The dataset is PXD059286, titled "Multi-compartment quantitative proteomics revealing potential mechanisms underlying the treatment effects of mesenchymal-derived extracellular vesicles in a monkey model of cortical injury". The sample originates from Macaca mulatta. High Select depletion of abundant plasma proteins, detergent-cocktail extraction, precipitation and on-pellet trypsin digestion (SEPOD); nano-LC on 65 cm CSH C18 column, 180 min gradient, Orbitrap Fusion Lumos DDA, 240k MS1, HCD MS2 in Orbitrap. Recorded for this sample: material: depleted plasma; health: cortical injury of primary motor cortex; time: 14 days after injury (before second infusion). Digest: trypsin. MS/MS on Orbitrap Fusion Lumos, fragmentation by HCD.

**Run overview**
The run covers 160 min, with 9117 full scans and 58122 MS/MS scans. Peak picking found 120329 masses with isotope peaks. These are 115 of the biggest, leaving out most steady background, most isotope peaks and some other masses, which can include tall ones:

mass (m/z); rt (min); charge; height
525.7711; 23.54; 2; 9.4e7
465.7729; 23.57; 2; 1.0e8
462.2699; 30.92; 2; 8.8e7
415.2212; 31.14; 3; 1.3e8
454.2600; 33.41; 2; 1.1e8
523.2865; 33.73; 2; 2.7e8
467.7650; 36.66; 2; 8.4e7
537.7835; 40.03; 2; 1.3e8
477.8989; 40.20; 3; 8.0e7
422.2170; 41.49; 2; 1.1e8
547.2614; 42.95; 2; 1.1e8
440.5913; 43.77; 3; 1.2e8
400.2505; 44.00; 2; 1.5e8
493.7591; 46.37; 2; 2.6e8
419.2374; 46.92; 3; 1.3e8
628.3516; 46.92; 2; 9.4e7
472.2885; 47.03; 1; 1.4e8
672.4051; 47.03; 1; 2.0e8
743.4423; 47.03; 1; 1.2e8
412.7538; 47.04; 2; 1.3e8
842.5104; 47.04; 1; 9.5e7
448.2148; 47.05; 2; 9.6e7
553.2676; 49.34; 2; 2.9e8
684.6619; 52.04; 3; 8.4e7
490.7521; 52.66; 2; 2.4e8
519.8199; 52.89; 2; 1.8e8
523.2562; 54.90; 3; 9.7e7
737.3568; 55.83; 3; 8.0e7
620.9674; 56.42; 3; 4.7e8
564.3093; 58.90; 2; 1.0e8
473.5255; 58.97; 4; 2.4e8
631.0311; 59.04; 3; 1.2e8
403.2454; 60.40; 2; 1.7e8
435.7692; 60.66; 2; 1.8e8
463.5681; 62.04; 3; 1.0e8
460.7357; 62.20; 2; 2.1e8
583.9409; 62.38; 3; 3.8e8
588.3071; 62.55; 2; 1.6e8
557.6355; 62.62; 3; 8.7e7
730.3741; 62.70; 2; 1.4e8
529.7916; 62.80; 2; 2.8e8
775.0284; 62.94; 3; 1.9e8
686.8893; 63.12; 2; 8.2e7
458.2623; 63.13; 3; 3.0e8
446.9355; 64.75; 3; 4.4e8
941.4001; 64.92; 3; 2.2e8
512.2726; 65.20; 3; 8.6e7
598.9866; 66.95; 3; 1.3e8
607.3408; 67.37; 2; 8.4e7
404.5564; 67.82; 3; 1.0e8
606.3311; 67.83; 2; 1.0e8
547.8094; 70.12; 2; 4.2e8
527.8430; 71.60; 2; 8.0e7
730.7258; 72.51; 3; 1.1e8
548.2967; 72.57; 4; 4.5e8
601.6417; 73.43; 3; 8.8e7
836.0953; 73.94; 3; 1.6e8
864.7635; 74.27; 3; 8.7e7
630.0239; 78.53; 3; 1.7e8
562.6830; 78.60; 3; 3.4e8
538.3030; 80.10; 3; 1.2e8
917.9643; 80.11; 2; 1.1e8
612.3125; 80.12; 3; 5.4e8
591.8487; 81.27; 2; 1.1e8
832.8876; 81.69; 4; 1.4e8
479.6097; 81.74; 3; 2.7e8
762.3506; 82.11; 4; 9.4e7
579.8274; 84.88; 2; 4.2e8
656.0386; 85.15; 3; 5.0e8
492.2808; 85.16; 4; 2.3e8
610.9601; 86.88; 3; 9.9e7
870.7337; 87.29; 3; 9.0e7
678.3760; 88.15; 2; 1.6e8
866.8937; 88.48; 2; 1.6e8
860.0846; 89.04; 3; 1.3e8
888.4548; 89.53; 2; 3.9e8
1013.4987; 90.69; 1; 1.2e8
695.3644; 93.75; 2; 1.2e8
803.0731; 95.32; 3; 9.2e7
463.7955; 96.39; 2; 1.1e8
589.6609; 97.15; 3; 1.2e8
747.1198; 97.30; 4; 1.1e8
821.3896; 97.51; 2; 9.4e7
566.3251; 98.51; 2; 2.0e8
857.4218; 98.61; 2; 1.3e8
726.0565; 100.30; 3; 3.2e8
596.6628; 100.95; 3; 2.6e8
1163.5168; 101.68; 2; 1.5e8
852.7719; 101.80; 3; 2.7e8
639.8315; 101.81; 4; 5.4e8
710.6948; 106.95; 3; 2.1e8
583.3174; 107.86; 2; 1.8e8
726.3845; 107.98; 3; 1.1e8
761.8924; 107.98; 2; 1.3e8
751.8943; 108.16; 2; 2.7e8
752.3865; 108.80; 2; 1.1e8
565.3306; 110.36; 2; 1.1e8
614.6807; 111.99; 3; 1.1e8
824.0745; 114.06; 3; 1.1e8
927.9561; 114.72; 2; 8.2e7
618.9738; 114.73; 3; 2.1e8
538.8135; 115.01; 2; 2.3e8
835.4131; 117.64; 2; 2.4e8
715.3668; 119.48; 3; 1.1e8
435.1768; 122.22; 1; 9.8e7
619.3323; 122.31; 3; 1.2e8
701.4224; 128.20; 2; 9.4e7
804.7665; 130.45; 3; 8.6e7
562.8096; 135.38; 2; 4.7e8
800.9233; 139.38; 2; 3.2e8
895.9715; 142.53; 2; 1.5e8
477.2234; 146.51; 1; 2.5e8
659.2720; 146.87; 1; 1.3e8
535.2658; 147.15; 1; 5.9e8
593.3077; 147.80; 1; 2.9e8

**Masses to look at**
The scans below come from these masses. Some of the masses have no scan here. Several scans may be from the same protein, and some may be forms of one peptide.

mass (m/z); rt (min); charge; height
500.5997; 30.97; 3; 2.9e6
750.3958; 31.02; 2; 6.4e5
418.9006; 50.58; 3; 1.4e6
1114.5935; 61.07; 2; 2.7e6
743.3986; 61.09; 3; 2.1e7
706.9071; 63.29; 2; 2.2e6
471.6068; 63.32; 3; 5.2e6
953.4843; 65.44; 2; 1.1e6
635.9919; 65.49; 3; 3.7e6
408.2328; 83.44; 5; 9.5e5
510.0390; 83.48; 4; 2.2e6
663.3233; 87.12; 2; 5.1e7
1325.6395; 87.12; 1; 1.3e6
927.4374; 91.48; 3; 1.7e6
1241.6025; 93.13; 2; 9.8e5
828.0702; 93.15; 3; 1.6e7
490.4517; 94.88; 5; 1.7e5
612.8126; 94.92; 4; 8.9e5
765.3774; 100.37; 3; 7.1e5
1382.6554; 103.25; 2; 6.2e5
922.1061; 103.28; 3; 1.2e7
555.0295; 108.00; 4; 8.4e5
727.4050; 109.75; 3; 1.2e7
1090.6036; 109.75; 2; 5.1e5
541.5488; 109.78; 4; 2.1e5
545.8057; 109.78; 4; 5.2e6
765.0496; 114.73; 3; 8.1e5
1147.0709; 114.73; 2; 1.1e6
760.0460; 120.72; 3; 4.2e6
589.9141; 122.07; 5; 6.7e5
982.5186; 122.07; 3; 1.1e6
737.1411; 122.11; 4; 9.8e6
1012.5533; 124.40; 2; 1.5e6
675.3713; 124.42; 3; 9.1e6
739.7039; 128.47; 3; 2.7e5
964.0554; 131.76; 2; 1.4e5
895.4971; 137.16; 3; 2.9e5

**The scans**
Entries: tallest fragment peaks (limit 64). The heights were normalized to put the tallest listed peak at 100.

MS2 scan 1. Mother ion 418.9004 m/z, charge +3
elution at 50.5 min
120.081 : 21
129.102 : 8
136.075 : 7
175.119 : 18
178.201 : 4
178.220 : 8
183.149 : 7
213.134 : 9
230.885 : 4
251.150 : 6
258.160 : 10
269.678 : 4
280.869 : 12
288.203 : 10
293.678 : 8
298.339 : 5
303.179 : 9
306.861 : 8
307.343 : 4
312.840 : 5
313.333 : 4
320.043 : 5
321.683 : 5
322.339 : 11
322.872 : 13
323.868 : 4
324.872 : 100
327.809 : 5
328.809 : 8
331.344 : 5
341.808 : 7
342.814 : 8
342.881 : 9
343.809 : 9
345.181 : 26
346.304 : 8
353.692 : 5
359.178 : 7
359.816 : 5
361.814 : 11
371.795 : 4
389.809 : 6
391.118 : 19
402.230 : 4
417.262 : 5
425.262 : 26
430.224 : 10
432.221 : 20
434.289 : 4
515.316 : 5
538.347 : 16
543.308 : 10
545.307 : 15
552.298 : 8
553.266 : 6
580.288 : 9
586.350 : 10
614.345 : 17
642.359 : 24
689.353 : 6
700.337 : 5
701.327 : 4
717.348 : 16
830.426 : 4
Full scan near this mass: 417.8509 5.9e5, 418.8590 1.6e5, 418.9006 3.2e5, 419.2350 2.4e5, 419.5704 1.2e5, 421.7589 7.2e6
Fragment ions: 175.119 y1 | 288.203 y2 | 425.262 y3 | 213.134 y3 2+ | 538.347 y4 | 269.678 y4 2+ | 580.288 b4 | 717.348 b5 | 359.178 b5 2+ | 830.426 b6 | 545.307 y8-H2O 2+ | 552.298 a4 | 689.353 a5 | 120.081 imm(F)
Peptide: FREFHLHLR (98%)
From: Complement C4-B preproprotein (C4B, H9YW54)

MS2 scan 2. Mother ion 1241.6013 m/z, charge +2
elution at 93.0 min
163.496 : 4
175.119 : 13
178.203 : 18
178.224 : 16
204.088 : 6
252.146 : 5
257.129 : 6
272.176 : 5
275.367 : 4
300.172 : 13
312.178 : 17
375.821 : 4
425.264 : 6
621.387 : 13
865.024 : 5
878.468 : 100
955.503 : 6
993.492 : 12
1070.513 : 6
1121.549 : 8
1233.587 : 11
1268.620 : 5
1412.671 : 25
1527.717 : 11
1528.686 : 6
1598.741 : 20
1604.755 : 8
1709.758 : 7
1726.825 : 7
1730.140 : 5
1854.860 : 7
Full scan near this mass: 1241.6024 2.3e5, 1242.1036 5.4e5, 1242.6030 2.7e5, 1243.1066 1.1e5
Fragment ions: 175.119 y1 | 312.178 y2 | 425.264 y3 | 621.387 y5 | 878.468 y7 | 993.492 y8 | 1121.549 y9 | 1268.620 y10 | 1412.671 y12 | 1527.717 y13 | 1598.741 y14 | 1726.825 y15 | 1854.860 y16 | 300.172 b2 | 955.503 b8 | 1070.513 b9 | 1604.755 b14 | 1709.758 y15-NH3 | 272.176 a2
Peptide: WLLSQQQADGSFQDPC(cam)PVIHR (99%)
From: Complement C4-B preproprotein (C4B, H9YW54)

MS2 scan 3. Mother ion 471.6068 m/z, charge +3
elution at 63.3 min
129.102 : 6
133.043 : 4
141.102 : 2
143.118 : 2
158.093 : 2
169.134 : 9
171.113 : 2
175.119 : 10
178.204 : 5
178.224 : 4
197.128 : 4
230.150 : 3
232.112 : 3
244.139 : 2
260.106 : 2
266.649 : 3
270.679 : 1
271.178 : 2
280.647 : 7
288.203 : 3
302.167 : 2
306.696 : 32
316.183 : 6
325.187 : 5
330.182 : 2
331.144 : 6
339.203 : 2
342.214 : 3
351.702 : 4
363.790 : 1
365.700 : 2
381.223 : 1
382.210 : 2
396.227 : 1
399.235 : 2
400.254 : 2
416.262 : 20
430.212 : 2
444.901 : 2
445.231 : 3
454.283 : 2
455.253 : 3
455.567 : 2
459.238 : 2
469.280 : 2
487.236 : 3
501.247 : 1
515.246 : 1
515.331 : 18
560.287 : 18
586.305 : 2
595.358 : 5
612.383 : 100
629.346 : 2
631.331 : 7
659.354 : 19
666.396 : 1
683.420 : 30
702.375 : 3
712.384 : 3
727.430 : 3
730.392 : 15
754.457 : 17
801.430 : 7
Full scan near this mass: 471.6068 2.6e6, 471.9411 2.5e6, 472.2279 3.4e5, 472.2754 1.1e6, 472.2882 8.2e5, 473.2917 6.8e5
Fragment ions: 175.119 y1 | 288.203 y2 | 416.262 y3 | 515.331 y4 | 612.383 y5 | 306.696 y5 2+ | 683.420 y6 | 342.214 y6 2+ | 754.457 y7 | 230.150 b2 | 400.254 b4 | 560.287 b5 | 280.647 b5 2+ | 659.354 b6 | 330.182 b6 2+ | 730.392 b7 | 365.700 b7 2+ | 801.430 b8 | 158.093 y1-NH3 | 271.178 y2-NH3 | 399.235 y3-NH3 | 595.358 y5-NH3 | 666.396 y6-NH3 | 712.384 b7-H2O | 143.118 int. GL-CO | 169.134 int. PV-CO | 171.113 int. GL | 197.128 int. PV | 232.112 int. C(cam)V-CO | 260.106 int. C(cam)V | 325.187 int. PVQ | 331.144 int. GLC(cam) | 339.203 int. VAAP | 396.227 int. APVQ | 430.212 int. GLC(cam)V | 459.238 int. KGLC(cam) | 133.043 imm(C(cam))
Peptide: TKGLC(cam)VAAPVQLR (99%)
From: Complement C4-B preproprotein (C4B, H9YW54)

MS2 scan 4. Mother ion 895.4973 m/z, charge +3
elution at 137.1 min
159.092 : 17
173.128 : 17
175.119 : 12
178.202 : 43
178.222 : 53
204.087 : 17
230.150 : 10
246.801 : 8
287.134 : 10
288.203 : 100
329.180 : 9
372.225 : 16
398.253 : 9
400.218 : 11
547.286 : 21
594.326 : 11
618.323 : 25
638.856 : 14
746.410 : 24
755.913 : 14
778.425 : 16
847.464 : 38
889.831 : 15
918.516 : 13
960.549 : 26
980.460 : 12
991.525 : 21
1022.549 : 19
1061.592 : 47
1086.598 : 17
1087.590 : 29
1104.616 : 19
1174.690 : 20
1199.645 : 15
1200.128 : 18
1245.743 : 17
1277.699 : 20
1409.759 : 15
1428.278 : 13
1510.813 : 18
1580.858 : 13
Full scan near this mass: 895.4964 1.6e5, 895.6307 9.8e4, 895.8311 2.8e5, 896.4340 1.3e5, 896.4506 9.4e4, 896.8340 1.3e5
Fragment ions: 175.119 y1 | 288.203 y2 | 547.286 y5 | 618.323 y6 | 746.410 y7 | 847.464 y8 | 960.549 y9 | 1061.592 y10 | 1174.690 y11 | 1580.858 y15 | 918.516 y18 2+ | 1022.549 y20 2+ | 1086.598 y22 2+ | 287.134 b4 | 400.218 b5 | 778.425 b9 | 991.525 b12 | 1104.616 b13 | 638.856 b15 2+ | 1510.813 b17 | 755.913 b17 2+ | 594.326 b14-H2O 2+ | 372.225 a5 | 889.831 precursor-NH3 3+ | 230.150 int. TK | 329.180 int. SAGL
Peptide: ASAGLLGAHAAAITAYALTLTKASGDLR (99%)
From: Complement C4-B preproprotein (C4B, H9YW54)

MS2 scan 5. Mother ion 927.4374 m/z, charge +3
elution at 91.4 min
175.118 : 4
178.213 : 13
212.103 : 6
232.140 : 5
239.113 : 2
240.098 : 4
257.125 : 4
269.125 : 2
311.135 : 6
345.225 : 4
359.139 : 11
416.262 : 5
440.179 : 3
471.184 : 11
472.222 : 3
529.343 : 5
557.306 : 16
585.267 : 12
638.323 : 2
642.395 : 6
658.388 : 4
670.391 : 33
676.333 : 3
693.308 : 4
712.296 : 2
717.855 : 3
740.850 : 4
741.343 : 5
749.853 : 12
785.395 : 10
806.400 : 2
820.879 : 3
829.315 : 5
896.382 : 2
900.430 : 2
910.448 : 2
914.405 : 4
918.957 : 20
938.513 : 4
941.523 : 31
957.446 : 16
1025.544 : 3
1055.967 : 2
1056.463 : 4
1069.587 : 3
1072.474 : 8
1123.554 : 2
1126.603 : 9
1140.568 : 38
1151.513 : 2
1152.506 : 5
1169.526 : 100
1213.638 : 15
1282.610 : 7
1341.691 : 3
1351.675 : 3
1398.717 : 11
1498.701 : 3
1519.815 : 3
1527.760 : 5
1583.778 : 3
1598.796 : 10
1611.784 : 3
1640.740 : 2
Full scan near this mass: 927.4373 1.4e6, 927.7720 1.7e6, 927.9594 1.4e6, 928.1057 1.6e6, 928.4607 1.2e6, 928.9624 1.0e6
Fragment ions: 175.118 y1 | 638.323 y5 | 785.395 y6 | 900.430 y7 | 957.446 y8 | 1072.474 y9 | 1169.526 y10 | 585.267 y10 2+ | 1282.610 y11 | 1640.740 y14 | 820.879 y14 2+ | 1055.967 y19 2+ | 557.306 b5 | 670.391 b6 | 938.513 b9 | 1025.544 b10 | 1140.568 b11 | 1351.675 b13 | 676.333 b13 2+ | 1498.701 b14 | 749.853 b14 2+ | 1611.784 b15 | 806.400 b15 2+ | 1151.513 y10-H2O | 1152.506 y10-NH3 | 1123.554 b11-NH3 | 740.850 b14-H2O 2+ | 741.343 b14-NH3 2+ | 642.395 a6 | 212.103 int. PN | 269.125 int. PGN | 359.139 int. PNM(ox) | 471.184 int. PGNSD | 472.222 int. PNM(ox)I | 1056.463 y19 2+ isotope
Peptide: GRTLEIPGNSDPNM(ox)IPDGDFNSYVR (99%)
From: Complement C4-B preproprotein (C4B, H9YW54)
Looks chimeric with: QQAEGQSGQPWELALGR/2 at m/z 927.96, with 232.140 y2 | 257.125 b2 | 345.225 y3 | 416.262 y4 | 529.343 y5 | 658.388 y6 | 914.405 b9 | 941.523 y8 | 1069.587 y9 | 1126.603 y10 | 1213.638 y11 | 1341.691 y12 | 1398.717 y13 | 1527.760 y14 | 1598.796 y15

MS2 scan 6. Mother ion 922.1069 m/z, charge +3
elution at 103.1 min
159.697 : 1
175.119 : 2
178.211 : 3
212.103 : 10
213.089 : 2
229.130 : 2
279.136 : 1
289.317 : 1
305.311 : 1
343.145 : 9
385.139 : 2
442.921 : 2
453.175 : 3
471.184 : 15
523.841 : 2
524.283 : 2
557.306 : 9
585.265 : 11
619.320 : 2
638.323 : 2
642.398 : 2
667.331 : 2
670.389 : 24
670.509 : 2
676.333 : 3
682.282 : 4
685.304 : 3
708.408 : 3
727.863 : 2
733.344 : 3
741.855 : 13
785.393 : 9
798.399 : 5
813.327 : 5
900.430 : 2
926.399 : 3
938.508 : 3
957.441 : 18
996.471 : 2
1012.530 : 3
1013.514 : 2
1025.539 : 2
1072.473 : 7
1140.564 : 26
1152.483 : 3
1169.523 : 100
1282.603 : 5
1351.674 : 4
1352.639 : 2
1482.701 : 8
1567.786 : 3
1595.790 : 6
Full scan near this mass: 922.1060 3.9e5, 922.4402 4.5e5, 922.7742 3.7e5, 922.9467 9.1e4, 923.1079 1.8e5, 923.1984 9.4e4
Relative to scan 5, the neutral mass is about 15.99 Da lighter. Recurring here: that scan's y5, y6, y7, y8, y9, y10, y10 2+ and y11. Moved by the same mass, divided by the ion's charge: scan 5's b14 to 1482.701, b14 2+ to 741.855, b15 to 1595.790, b15 2+ to 798.399.
Fragment ions: 175.119 y1 | 524.283 y4 | 638.323 y5 | 785.393 y6 | 900.430 y7 | 957.441 y8 | 1072.473 y9 | 1169.523 y10 | 585.265 y10 2+ | 1282.603 y11 | 557.306 b5 | 670.389 b6 | 938.508 b9 | 1025.539 b10 | 1140.564 b11 | 619.320 b12 2+ | 1351.674 b13 | 676.333 b13 2+ | 1482.701 b14 | 741.855 b14 2+ | 1595.790 b15 | 798.399 b15 2+ | 1152.483 y10-NH3 | 667.331 b13-H2O 2+ | 733.344 b14-NH3 2+ | 642.398 a6 | 1567.786 a15 | 212.103 int. PN | 213.089 int. DP | 343.145 int. PNM | 471.184 int. PGNSD
Peptide: GRTLEIPGNSDPNMIPDGDFNSYVR (99%)
From: Complement C4-B preproprotein (C4B, H9YW54)

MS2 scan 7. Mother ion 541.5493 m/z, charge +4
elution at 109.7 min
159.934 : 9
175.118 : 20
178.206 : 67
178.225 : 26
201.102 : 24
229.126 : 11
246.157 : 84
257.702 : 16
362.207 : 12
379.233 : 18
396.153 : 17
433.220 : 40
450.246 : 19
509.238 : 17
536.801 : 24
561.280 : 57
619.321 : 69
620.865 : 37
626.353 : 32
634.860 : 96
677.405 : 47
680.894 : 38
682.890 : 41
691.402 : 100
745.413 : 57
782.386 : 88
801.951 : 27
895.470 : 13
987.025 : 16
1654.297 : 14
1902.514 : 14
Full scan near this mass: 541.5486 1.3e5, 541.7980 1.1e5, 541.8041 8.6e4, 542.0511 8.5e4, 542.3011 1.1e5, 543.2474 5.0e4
Fragment ions: 175.118 y1 | 246.157 y2 | 619.321 y5 | 782.386 y6 | 895.470 y7 | 680.894 y11 2+ | 745.413 y12 2+ | 801.951 y13 2+ | 433.220 b3 | 561.280 b4 | 536.801 b8 2+ | 634.860 b10 2+ | 691.402 b11 2+ | 626.353 b10-NH3 2+ | 682.890 b11-NH3 2+
Peptide: RFEQLELRPVLYN(-nh3)YLAR (70%); alternatively anything else (30%)
From: Complement C4-B preproprotein (C4B, H9YW54), if the peptide is right

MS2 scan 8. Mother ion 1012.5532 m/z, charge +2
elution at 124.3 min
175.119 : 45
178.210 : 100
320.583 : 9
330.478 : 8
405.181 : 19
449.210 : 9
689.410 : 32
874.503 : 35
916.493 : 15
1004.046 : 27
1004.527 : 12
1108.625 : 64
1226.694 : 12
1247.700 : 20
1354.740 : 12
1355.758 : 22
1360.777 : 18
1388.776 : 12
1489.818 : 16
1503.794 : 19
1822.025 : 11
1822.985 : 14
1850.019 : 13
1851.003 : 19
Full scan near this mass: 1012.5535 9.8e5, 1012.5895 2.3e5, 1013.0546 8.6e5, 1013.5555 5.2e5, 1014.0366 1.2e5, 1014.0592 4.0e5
Fragment ions: 175.119 y1 | 1108.625 y9 | 689.410 y11 2+ | 874.503 y14 2+ | 405.181 b3 | 916.493 b7 | 1388.776 b11 | 1850.019 b15 | 1247.700 y10-NH3 | 1360.777 y11-NH3 | 1489.818 y12-NH3 | 1004.046 precursor-NH3 2+
Peptide: FEQLELRPVLYNYLAR (90%)
From: Complement C4-B preproprotein (C4B, H9YW54)

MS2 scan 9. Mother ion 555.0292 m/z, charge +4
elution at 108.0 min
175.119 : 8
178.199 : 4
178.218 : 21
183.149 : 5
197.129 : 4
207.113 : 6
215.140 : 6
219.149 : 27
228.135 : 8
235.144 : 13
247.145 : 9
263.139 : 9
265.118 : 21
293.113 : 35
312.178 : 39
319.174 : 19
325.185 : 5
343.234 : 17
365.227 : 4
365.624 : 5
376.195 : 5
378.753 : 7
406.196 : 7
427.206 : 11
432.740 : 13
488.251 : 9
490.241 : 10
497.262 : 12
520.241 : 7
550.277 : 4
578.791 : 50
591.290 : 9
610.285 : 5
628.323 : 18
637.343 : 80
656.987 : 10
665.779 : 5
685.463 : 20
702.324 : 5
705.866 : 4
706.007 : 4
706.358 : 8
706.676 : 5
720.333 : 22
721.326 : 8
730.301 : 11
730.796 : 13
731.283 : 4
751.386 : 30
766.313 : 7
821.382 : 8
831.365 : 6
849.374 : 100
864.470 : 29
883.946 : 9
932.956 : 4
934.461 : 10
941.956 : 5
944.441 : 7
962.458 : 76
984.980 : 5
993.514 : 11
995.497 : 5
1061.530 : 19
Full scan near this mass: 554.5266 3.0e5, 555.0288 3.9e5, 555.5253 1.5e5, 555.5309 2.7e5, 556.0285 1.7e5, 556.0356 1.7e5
Fragment ions: 175.119 y1 | 312.178 y2 | 427.206 y3 | 637.343 y5 | 319.174 y5 2+ | 751.386 y6 | 376.195 y6 2+ | 864.470 y7 | 432.740 y7 2+ | 993.514 y8 | 497.262 y8 2+ | 578.791 y9 2+ | 628.323 y10 2+ | 932.956 y15 2+ | 490.241 b5 | 591.290 b6 | 720.333 b7 | 849.374 b8 | 962.458 b9 | 1061.530 b10 | 488.251 y8-H2O 2+ | 702.324 b7-H2O | 831.365 b8-H2O | 944.441 b9-H2O | 821.382 a8 | 934.461 a9 | 228.135 int. LN | 235.144 int. VY-CO | 263.139 int. VY | 265.118 int. YE-CO | 293.113 int. YE | 325.185 int. LNP | 406.196 int. YEL | 520.241 int. YELN
Peptide: (pyro)-EGAIHTEELVYELNPLDHR (65%); alternatively anything else (35%)
From: Complement C4-B preproprotein (C4B, H9YW54), if the peptide is right

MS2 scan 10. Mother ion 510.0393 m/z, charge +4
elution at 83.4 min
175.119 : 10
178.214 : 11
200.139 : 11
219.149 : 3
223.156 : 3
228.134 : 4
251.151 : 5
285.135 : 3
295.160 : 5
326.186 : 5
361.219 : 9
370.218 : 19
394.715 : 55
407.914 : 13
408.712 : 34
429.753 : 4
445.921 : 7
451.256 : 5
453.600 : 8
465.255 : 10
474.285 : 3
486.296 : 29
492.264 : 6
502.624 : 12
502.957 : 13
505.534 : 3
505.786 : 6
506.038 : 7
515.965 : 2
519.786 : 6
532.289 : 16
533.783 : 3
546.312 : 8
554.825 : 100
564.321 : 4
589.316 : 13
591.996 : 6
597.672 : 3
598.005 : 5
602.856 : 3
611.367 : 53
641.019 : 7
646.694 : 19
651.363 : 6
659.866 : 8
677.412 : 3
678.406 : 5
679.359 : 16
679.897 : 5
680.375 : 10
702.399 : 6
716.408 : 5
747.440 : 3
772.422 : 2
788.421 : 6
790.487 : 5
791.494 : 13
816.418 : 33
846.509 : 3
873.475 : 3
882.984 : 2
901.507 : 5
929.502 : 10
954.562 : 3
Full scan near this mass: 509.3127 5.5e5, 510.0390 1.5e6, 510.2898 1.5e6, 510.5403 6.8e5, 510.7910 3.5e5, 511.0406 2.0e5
Fragment ions: 175.119 y1 | 361.219 y3 | 492.264 y4 | 589.316 y5 | 295.160 y5 2+ | 702.399 y6 | 429.753 y7 2+ | 486.296 y8 2+ | 554.825 y9 2+ | 370.218 y9 3+ | 611.367 y10 2+ | 407.914 y10 3+ | 679.897 y11 2+ | 453.600 y11 3+ | 502.624 y12 3+ | 597.672 y14 3+ | 646.694 y15 3+ | 532.289 b4 | 679.359 b5 | 816.418 b6 | 408.712 b6 2+ | 929.502 b7 | 465.255 b7 2+ | 533.783 b8 2+ | 445.921 b10 3+ | 515.965 b12 3+ | 954.562 y8-NH3 | 546.312 y9-NH3 2+ | 602.856 y10-NH3 2+ | 659.866 b10-NH3 2+ | 716.408 b11-NH3 2+ | 873.475 b14-H2O 2+ | 219.149 a2 | 651.363 a5 | 788.421 a6 | 901.507 a7 | 505.534 precursor-H2O 4+ | 505.786 precursor-NH3 4+ | 223.156 int. HL-CO | 251.151 int. HL | 285.135 int. FH | 502.957 y12 3+ isotope | 506.038 precursor-NH3 4+ isotope | 598.005 y14 3+ isotope
Peptide: VFREFHLHLRLPMSVR (99%)
From: Complement C4-B preproprotein (C4B, H9YW54)

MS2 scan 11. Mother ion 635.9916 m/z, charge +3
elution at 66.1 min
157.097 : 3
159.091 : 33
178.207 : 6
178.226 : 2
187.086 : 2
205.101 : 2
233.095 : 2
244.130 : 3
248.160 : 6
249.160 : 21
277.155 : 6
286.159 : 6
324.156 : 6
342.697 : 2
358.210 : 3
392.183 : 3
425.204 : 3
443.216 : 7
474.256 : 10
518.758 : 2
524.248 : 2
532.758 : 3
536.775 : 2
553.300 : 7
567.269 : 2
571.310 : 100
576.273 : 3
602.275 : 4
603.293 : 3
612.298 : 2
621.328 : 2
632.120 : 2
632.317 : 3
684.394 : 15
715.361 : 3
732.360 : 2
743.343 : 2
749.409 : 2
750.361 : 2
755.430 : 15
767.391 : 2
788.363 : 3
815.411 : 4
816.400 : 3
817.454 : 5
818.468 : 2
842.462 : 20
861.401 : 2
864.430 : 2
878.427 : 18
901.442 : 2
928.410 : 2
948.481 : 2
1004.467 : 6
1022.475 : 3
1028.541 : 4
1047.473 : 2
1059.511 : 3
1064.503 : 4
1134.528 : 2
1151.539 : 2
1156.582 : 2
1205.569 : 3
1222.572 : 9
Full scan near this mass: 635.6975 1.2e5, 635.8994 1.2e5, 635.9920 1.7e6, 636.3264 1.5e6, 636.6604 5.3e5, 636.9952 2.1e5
Fragment ions: 248.160 y2 | 474.256 y4 | 571.310 y5 | 286.159 y5 2+ | 684.394 y6 | 342.697 y6 2+ | 755.430 y7 | 842.462 y8 | 1028.541 y9 | 815.411 y14 2+ | 277.155 b2 | 392.183 b3 | 621.328 b5 | 750.361 b6 | 878.427 b7 | 1064.503 b8 | 532.758 b8 2+ | 1151.539 b9 | 576.273 b9 2+ | 1222.572 b10 | 553.300 y5-H2O | 732.360 b6-H2O | 861.401 b7-NH3 | 1047.473 b8-NH3 | 524.248 b8-NH3 2+ | 567.269 b9-H2O 2+ | 249.160 a2 | 244.130 int. DK | 324.156 int. PPE | 425.204 int. PPET | 159.091 imm(W)
Peptide: YLDKTEQWSALPPETK (99%)
From: Complement C4-B preproprotein (C4B, H9YW54)

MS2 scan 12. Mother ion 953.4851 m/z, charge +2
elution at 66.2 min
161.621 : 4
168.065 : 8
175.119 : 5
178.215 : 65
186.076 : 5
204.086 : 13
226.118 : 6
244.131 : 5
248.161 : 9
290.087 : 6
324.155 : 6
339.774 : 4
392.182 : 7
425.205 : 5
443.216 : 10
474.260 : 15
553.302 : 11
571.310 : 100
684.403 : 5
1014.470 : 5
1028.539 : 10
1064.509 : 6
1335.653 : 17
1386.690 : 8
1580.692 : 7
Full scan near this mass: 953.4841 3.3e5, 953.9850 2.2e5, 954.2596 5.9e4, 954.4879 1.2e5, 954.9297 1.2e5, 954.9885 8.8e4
The same neutral mass as scan 11, at another charge and at about the same time. The peaks in common include scan 11's b3, b8, y2, y4, y5, y6 and y9.
Fragment ions: 248.161 y2 | 474.260 y4 | 571.310 y5 | 684.403 y6 | 1028.539 y9 | 1386.690 y12 | 392.182 b3 | 1064.509 b8 | 1335.653 b11 | 553.302 y5-H2O | 244.131 int. DK | 324.155 int. PPE | 425.205 int. PPET
Peptide: YLDKTEQWSALPPETK (99%)
From: Complement C4-B preproprotein (C4B, H9YW54)

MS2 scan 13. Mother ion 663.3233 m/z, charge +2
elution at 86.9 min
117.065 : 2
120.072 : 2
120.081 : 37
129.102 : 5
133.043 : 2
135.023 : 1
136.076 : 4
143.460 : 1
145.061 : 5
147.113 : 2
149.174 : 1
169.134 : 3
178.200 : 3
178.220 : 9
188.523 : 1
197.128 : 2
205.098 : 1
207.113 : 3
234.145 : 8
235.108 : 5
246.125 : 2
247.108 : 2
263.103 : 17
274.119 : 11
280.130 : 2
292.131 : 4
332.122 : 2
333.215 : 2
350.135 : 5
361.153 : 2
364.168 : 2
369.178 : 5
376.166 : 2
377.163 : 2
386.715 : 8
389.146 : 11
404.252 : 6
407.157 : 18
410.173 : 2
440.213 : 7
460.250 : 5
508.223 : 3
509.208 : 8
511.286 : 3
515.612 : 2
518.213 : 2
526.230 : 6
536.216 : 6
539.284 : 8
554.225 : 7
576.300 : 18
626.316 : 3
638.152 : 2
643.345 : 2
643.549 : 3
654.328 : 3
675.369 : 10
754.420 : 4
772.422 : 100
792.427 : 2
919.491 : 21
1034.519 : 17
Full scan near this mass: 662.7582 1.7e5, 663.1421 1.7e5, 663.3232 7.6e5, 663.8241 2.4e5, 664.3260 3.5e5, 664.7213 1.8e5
Fragment ions: 147.113 y1 | 234.145 y2 | 333.215 y3 | 404.252 y4 | 576.300 y6 | 675.369 y7 | 772.422 y8 | 386.715 y8 2+ | 919.491 y9 | 460.250 y9 2+ | 1034.519 y10 | 145.061 b2 | 292.131 b3 | 407.157 b4 | 554.225 b5 | 129.102 y1-H2O | 274.119 b3-H2O | 389.146 b4-H2O | 536.216 b5-H2O | 117.065 a2 | 526.230 a5 | 169.134 int. PV-CO | 197.128 int. PV | 207.113 int. SF-CO | 235.108 int. SF | 263.103 int. FD | 350.135 int. SFD | 369.178 int. PVGD | 410.173 int. FDF | 440.213 int. PVGDA | 539.284 int. PVGDAV | 120.081 imm(F)
Peptide: GSFDFPVGDAVSK (99%)
From: Complement C4-B preproprotein (C4B, H9YW54)

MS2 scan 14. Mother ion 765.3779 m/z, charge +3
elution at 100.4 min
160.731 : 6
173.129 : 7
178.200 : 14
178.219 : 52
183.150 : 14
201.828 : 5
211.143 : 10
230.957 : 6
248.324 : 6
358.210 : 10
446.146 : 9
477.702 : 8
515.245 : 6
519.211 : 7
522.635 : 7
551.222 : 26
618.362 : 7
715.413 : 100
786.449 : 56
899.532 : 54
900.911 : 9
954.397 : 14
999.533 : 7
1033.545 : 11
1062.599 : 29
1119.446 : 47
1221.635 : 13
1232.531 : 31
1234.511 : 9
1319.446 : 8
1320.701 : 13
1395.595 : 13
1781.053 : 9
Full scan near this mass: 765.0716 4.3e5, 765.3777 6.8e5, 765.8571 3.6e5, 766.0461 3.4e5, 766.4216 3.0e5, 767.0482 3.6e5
Fragment ions: 618.362 y6 | 715.413 y7 | 358.210 y7 2+ | 786.449 y8 | 899.532 y9 | 1062.599 y10 | 211.143 b2 | 1119.446 b10 | 1232.531 b11 | 1395.595 b12 | 954.397 b9-H2O | 183.150 a2
Peptide: LPQ(deam)GC(cam)GEQTM(ox)IYLAPTLAASR (45%); alternatively LPQGC(cam)GEQ(deam)TM(ox)IYLAPTLAASR (40%); alternatively anything else (15%)
The site of the modification is ambiguous.
From: Complement C4-B preproprotein (C4B, H9YW54)

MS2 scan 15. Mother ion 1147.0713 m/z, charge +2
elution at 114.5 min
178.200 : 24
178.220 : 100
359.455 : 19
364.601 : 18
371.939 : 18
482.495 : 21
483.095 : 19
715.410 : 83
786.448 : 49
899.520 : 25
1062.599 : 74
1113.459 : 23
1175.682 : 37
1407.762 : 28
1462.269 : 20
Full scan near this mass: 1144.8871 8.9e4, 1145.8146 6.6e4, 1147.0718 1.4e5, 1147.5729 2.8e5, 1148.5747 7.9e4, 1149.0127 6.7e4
Fragment ions: 715.410 y7 | 786.448 y8 | 899.520 y9 | 1062.599 y10 | 1175.682 y11
Peptide: LPQGC(cam)GEQTM(ox)IYLAPTLAASR (90%)
From: Complement C4-B preproprotein (C4B, H9YW54)

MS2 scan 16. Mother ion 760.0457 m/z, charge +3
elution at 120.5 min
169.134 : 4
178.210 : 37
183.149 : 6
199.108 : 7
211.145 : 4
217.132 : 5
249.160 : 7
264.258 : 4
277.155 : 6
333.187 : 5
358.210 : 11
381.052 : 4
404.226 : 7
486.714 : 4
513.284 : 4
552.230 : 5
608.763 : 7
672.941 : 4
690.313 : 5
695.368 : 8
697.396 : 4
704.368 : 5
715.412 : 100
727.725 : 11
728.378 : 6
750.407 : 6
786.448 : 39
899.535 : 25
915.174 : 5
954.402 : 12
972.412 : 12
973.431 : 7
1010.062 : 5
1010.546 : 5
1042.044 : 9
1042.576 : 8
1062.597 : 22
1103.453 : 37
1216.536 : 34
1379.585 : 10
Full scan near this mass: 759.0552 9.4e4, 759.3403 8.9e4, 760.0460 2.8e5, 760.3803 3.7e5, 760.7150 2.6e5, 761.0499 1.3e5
Fragment ions: 333.187 y3 | 404.226 y4 | 715.412 y7 | 358.210 y7 2+ | 786.448 y8 | 899.535 y9 | 1062.597 y10 | 211.145 b2 | 972.412 b9 | 1103.453 b10 | 1216.536 b11 | 697.396 y7-H2O | 954.402 b9-H2O | 183.149 a2 | 199.108 int. PT | 249.160 int. IY-CO | 277.155 int. IY
Peptide: LPQ(deam)GC(cam)GEQTMIYLAPTLAASR (50%); alternatively LPQGC(cam)GEQ(deam)TMIYLAPTLAASR (35%); alternatively anything else (15%)
The site of the modification is ambiguous.
From: Complement C4-B preproprotein (C4B, H9YW54)

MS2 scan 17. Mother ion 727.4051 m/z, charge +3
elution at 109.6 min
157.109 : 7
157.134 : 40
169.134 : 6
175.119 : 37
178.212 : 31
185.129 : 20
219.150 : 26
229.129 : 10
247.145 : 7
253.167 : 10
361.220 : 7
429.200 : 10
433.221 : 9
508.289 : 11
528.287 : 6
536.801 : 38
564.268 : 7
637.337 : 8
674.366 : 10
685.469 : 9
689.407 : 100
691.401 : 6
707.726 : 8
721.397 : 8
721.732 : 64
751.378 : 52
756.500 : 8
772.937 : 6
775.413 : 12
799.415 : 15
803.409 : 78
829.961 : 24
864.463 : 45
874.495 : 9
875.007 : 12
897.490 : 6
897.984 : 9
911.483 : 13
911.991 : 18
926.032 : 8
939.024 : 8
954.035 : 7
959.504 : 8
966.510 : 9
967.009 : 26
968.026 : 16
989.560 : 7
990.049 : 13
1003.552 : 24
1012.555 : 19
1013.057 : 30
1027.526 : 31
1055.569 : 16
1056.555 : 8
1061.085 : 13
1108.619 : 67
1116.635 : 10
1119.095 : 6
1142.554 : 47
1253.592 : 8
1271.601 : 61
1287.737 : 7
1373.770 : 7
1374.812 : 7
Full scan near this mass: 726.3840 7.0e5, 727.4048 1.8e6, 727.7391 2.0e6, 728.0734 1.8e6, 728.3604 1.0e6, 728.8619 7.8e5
Compared with scan 8, this peptide measures about 156.10 Da heavier. Recurring here: scan 8's y1, y9, y11 2+ and y14 2+.
Fragment ions: 175.119 y1 | 799.415 y6 | 1108.619 y9 | 689.407 y11 2+ | 874.495 y14 2+ | 939.024 y15 2+ | 1012.555 y16 2+ | 433.221 b3 | 674.366 b5 | 803.409 b6 | 536.801 b8 2+ | 691.401 b11 2+ | 772.937 b12 2+ | 829.961 b13 2+ | 911.483 b14 2+ | 968.026 b15 2+ | 1003.552 b16 2+ | 157.109 y1-H2O | 229.129 y2-NH3 | 1055.569 b8-NH3 | 528.287 b8-NH3 2+ | 775.413 a6 | 721.397 precursor-H2O 3+ | 721.732 precursor-NH3 3+ | 157.134 int. LA-CO | 185.129 int. LA | 911.991 b14 2+ isotope | 1013.057 y16 2+ isotope
Peptide: RFEQLELRPVLYNYLAR (99%)
From: Complement C4-B preproprotein (C4B, H9YW54)

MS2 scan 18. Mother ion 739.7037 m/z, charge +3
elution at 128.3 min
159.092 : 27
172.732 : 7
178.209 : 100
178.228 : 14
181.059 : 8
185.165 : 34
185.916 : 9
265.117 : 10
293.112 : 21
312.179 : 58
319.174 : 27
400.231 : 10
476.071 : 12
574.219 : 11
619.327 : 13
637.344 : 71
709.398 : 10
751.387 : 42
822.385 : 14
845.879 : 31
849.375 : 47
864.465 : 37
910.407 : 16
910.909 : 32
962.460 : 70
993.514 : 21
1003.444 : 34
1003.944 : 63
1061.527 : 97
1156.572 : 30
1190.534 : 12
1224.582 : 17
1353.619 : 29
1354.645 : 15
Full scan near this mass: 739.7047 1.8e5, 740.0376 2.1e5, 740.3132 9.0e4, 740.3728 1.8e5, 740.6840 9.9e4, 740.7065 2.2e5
Fragment ions: 312.179 y2 | 637.344 y5 | 319.174 y5 2+ | 751.387 y6 | 864.465 y7 | 993.514 y8 | 1156.572 y9 | 849.375 b8 | 962.460 b9 | 1061.527 b10 | 1224.582 b11 | 1353.619 b12 | 619.327 y5-H2O | 265.117 int. YE-CO | 293.112 int. YE
Peptide: (pyro)-EGAIHTEELVYELNPLDHR (30%); alternatively anything else (70%)
From: Complement C4-B preproprotein (C4B, H9YW54), if the peptide is right

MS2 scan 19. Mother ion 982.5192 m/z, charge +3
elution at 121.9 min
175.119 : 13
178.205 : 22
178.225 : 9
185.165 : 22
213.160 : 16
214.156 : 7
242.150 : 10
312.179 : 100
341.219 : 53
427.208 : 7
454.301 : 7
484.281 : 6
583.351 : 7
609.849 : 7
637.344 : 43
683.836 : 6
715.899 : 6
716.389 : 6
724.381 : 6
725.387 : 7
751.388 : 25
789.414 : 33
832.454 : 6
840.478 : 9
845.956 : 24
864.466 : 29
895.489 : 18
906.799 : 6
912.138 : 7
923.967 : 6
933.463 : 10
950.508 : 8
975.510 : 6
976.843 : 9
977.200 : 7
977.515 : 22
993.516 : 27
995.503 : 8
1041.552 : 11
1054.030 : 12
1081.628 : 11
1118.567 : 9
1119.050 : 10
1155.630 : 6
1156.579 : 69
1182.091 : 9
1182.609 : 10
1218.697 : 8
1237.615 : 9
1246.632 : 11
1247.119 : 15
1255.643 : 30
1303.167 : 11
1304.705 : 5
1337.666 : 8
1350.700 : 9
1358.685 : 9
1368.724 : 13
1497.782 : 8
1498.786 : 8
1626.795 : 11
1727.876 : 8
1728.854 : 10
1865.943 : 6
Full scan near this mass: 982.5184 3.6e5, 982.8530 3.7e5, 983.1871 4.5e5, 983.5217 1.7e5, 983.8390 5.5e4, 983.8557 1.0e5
Fragment ions: 175.119 y1 | 312.179 y2 | 427.208 y3 | 637.344 y5 | 751.388 y6 | 864.466 y7 | 993.516 y8 | 1156.579 y9 | 1255.643 y10 | 1368.724 y11 | 1497.782 y12 | 1626.795 y13 | 1727.876 y14 | 1182.091 y20 2+ | 1246.632 y21 2+ | 1303.167 y22 2+ | 213.160 b2 | 341.219 b3 | 454.301 b4 | 583.351 b5 | 840.478 b7 | 1081.628 b10 | 1218.697 b11 | 609.849 b11 2+ | 789.414 b14 2+ | 845.956 b15 2+ | 895.489 b16 2+ | 1041.552 b18 2+ | 975.510 y8-H2O | 1237.615 y10-H2O | 1350.700 y11-H2O | 923.967 y15-H2O 2+ | 1358.685 y23-NH3 2+ | 715.899 b13-H2O 2+ | 716.389 b13-NH3 2+ | 185.165 a2 | 976.843 precursor-NH3 3+ | 214.156 int. LQ-CO | 242.150 int. LQ | 484.281 int. LQIE | 1498.786 y12 isotope
Peptide: VLQIEKEGAIHTEELVYELNPLDHR (99%)
From: Complement C4-B preproprotein (C4B, H9YW54)

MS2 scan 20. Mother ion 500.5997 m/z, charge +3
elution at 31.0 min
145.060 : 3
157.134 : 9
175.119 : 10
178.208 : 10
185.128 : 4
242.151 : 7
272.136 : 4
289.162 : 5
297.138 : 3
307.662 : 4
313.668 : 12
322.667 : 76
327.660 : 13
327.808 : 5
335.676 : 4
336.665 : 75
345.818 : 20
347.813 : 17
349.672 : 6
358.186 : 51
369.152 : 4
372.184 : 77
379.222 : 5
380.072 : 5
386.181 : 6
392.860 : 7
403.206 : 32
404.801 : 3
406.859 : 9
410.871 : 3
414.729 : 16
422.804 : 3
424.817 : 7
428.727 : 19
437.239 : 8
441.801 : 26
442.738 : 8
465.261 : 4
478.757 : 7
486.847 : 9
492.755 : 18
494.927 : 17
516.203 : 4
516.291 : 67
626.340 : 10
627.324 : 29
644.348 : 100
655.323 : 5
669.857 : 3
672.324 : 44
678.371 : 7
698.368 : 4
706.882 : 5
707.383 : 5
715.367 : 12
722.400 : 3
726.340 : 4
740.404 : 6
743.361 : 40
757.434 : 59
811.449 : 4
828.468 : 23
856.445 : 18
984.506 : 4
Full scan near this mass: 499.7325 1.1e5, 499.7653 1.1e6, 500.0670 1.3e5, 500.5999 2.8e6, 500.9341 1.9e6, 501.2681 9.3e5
Fragment ions: 175.119 y1 | 289.162 y2 | 403.206 y3 | 516.291 y4 | 644.348 y5 | 757.434 y6 | 379.222 y6 2+ | 828.468 y7 | 678.371 y11 2+ | 706.882 y12 2+ | 145.060 b2 | 672.324 b6 | 336.665 b6 2+ | 743.361 b7 | 372.184 b7 2+ | 856.445 b8 | 428.727 b8 2+ | 984.506 b9 | 492.755 b9 2+ | 272.136 y2-NH3 | 386.181 y3-NH3 | 627.324 y5-NH3 | 740.404 y6-NH3 | 811.449 y7-NH3 | 669.857 y11-NH3 2+ | 698.368 y12-NH3 2+ | 327.660 b6-H2O 2+ | 726.340 b7-NH3 | 715.367 a7 | 494.927 precursor-NH3 3+ | 157.134 int. AL-CO | 185.128 int. AL | 242.151 int. LQ | 707.383 y12 2+ isotope
Peptide: SGFRSHALQLNNR (99%)
From: Complement C4-B preproprotein (C4B, H9YW54)

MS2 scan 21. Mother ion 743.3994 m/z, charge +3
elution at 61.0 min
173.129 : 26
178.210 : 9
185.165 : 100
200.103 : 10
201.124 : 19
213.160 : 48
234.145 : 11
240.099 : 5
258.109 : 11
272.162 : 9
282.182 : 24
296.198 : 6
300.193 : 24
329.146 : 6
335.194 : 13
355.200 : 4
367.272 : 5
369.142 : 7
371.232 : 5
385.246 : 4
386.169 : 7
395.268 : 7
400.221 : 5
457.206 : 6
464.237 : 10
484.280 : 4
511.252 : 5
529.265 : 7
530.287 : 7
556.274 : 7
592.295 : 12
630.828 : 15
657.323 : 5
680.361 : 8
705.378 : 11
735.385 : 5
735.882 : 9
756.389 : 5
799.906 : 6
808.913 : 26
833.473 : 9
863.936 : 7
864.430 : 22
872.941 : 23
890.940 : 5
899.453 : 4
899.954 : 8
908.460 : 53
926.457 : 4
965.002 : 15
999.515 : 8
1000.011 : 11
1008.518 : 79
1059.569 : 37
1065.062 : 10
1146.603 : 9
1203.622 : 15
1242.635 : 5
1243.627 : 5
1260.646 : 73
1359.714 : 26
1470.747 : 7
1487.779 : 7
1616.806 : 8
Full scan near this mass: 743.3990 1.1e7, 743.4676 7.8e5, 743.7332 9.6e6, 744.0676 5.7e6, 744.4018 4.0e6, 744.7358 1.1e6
Fragment ions: 234.145 y2 | 335.194 y3 | 464.237 y4 | 592.295 y5 | 705.378 y6 | 833.473 y7 | 1059.569 y9 | 530.287 y9 2+ | 1146.603 y10 | 1203.622 y11 | 1260.646 y12 | 630.828 y12 2+ | 1359.714 y13 | 680.361 y13 2+ | 1487.779 y14 | 1616.806 y15 | 808.913 y15 2+ | 872.941 y16 2+ | 908.460 y17 2+ | 965.002 y18 2+ | 1008.518 y19 2+ | 1065.062 y20 2+ | 213.160 b2 | 300.193 b3 | 1242.635 y12-H2O | 1243.627 y12-NH3 | 1470.747 y14-NH3 | 735.385 y14-H2O 2+ | 735.882 y14-NH3 2+ | 799.906 y15-H2O 2+ | 863.936 y16-H2O 2+ | 864.430 y16-NH3 2+ | 899.453 y17-H2O 2+ | 899.954 y17-NH3 2+ | 999.515 y19-H2O 2+ | 1000.011 y19-NH3 2+ | 282.182 b3-H2O | 395.268 b4-H2O | 185.165 a2 | 173.129 int. LS-CO | 200.103 int. AQ | 201.124 int. LS | 240.099 int. QE-H2O | 258.109 int. QE | 272.162 int. SLA | 329.146 int. AQE | 355.200 int. PEK | 371.232 int. EKL | 385.246 int. LSLA | 386.169 int. QEQ | 400.221 int. SLAQ | 457.206 int. AQEQ
Peptide: VLSLAQEQVGGSPEKLQETSK (99%)
From: Complement C4-B preproprotein (C4B, H9YW54)

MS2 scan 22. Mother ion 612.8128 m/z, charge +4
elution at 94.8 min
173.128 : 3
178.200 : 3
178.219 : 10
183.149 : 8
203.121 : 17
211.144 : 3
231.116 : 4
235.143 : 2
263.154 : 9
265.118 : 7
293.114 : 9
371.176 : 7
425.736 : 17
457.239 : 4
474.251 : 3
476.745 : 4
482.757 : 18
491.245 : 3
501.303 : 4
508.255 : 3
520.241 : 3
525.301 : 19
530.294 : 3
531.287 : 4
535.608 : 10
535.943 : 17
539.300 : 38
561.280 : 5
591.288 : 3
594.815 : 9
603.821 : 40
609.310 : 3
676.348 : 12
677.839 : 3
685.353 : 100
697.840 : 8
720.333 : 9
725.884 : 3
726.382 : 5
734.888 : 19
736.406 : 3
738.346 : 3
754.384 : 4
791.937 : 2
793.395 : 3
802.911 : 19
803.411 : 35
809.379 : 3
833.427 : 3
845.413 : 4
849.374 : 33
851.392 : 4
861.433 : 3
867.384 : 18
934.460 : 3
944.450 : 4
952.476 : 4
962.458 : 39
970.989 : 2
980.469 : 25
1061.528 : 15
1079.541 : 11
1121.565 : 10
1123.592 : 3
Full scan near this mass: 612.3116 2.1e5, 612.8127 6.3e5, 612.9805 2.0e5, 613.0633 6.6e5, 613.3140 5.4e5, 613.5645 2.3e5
Fragment ions: 525.301 y4 | 263.154 y4 2+ | 425.736 y7 2+ | 482.757 y8 2+ | 539.300 y9 2+ | 603.821 y10 2+ | 685.353 y11 2+ | 457.239 y11 3+ | 734.888 y12 2+ | 970.989 y16 2+ | 508.255 b5 | 738.346 b7 | 867.384 b8 | 980.469 b9 | 1079.541 b10 | 474.251 y8-NH3 2+ | 530.294 y9-H2O 2+ | 594.815 y10-H2O 2+ | 676.348 y11-H2O 2+ | 725.884 y12-H2O 2+ | 726.382 y12-NH3 2+ | 591.288 b6-H2O | 720.333 b7-H2O | 849.374 b8-H2O | 1061.528 b10-H2O | 952.476 a9 | 183.149 int. PL-CO | 211.144 int. PL | 265.118 int. YE-CO | 293.114 int. YE | 520.241 int. YELN
Peptide: EGAIHTEELVYELNPLDHRGR (99%)
From: Complement C4-B preproprotein (C4B, H9YW54)

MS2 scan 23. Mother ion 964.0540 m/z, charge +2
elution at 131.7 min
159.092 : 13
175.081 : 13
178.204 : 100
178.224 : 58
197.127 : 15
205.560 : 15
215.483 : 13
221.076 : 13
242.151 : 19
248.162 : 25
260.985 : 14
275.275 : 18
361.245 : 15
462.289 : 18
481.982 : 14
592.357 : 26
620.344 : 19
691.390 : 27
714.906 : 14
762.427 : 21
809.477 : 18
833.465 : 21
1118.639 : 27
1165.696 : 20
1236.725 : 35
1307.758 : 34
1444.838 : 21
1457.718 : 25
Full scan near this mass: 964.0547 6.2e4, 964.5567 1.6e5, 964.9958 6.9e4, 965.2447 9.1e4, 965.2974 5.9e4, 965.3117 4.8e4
Fragment ions: 248.162 y2 | 361.245 y3 | 462.289 y4 | 809.477 y7 | 1165.696 y11 | 1236.725 y12 | 1307.758 y13 | 1444.838 y14 | 242.151 b3 | 620.344 b7 | 691.390 b8 | 762.427 b9 | 833.465 b10 | 1118.639 b13 | 592.357 a7
Peptide: AGLLGAHAAAITAYALTLTK (99%)
From: Complement C4-B preproprotein (C4B, H9YW54)

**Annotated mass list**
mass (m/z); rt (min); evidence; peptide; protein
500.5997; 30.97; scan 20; SGFRSHALQLNNR; C4B
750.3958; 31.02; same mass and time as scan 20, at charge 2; SGFRSHALQLNNR; C4B
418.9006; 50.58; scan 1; FREFHLHLR; C4B
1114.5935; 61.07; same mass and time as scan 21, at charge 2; VLSLAQEQVGGSPEKLQETSK; C4B
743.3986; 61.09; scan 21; VLSLAQEQVGGSPEKLQETSK; C4B
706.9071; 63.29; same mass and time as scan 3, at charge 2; TKGLC(cam)VAAPVQLR; C4B
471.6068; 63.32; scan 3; TKGLC(cam)VAAPVQLR; C4B
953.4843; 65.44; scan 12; YLDKTEQWSALPPETK; C4B
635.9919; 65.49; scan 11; YLDKTEQWSALPPETK; C4B
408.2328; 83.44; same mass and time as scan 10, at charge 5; VFREFHLHLRLPMSVR; C4B
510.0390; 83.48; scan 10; VFREFHLHLRLPMSVR; C4B
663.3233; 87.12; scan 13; GSFDFPVGDAVSK; C4B
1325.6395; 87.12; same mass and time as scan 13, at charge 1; GSFDFPVGDAVSK; C4B
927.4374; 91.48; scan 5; GRTLEIPGNSDPNM(ox)IPDGDFNSYVR; C4B
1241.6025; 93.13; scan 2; WLLSQQQADGSFQDPC(cam)PVIHR; C4B
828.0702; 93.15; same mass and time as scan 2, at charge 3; WLLSQQQADGSFQDPC(cam)PVIHR; C4B
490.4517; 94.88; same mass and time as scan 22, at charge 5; EGAIHTEELVYELNPLDHRGR; C4B
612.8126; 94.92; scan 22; EGAIHTEELVYELNPLDHRGR; C4B
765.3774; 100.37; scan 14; LPQ(deam)GC(cam)GEQTM(ox)IYLAPTLAASR (site uncertain); C4B
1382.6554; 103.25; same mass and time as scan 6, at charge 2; GRTLEIPGNSDPNMIPDGDFNSYVR; C4B
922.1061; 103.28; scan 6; GRTLEIPGNSDPNMIPDGDFNSYVR; C4B
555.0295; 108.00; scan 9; (pyro)-EGAIHTEELVYELNPLDHR (uncertain); C4B, if the peptide is right
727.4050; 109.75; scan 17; RFEQLELRPVLYNYLAR; C4B
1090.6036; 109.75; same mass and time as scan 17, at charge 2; RFEQLELRPVLYNYLAR; C4B
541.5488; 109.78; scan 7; RFEQLELRPVLYN(-nh3)YLAR (uncertain); C4B, if the peptide is right
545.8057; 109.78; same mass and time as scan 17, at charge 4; RFEQLELRPVLYNYLAR; C4B
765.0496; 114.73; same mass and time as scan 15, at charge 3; LPQGC(cam)GEQTM(ox)IYLAPTLAASR; C4B
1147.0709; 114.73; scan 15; LPQGC(cam)GEQTM(ox)IYLAPTLAASR; C4B
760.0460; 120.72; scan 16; LPQ(deam)GC(cam)GEQTMIYLAPTLAASR (site uncertain); C4B
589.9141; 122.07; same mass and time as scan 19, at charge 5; VLQIEKEGAIHTEELVYELNPLDHR; C4B
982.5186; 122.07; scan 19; VLQIEKEGAIHTEELVYELNPLDHR; C4B
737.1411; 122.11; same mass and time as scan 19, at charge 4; VLQIEKEGAIHTEELVYELNPLDHR; C4B
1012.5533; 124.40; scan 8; FEQLELRPVLYNYLAR; C4B
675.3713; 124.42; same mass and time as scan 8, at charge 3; FEQLELRPVLYNYLAR; C4B
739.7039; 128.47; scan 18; (pyro)-EGAIHTEELVYELNPLDHR (only a guess); C4B, if the peptide is right
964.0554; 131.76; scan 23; AGLLGAHAAAITAYALTLTK; C4B
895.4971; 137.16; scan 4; ASAGLLGAHAAAITAYALTLTKASGDLR; C4B

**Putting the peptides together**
- Scans 1, 2, 3, 4, 5, 6, 8, 10, 11, 12, 13, 14, 15, 16, 17, 19, 20, 21, 22 and 23: 16 peptides of Complement C4-B preproprotein (C4B, H9YW54). These scans cover residues 816-861, 917-979, 1006-1042, 1085-1126, 1183-1210 and 1337-1349 of its 1744 residues. Scans 7, 9 and 18 may belong here too.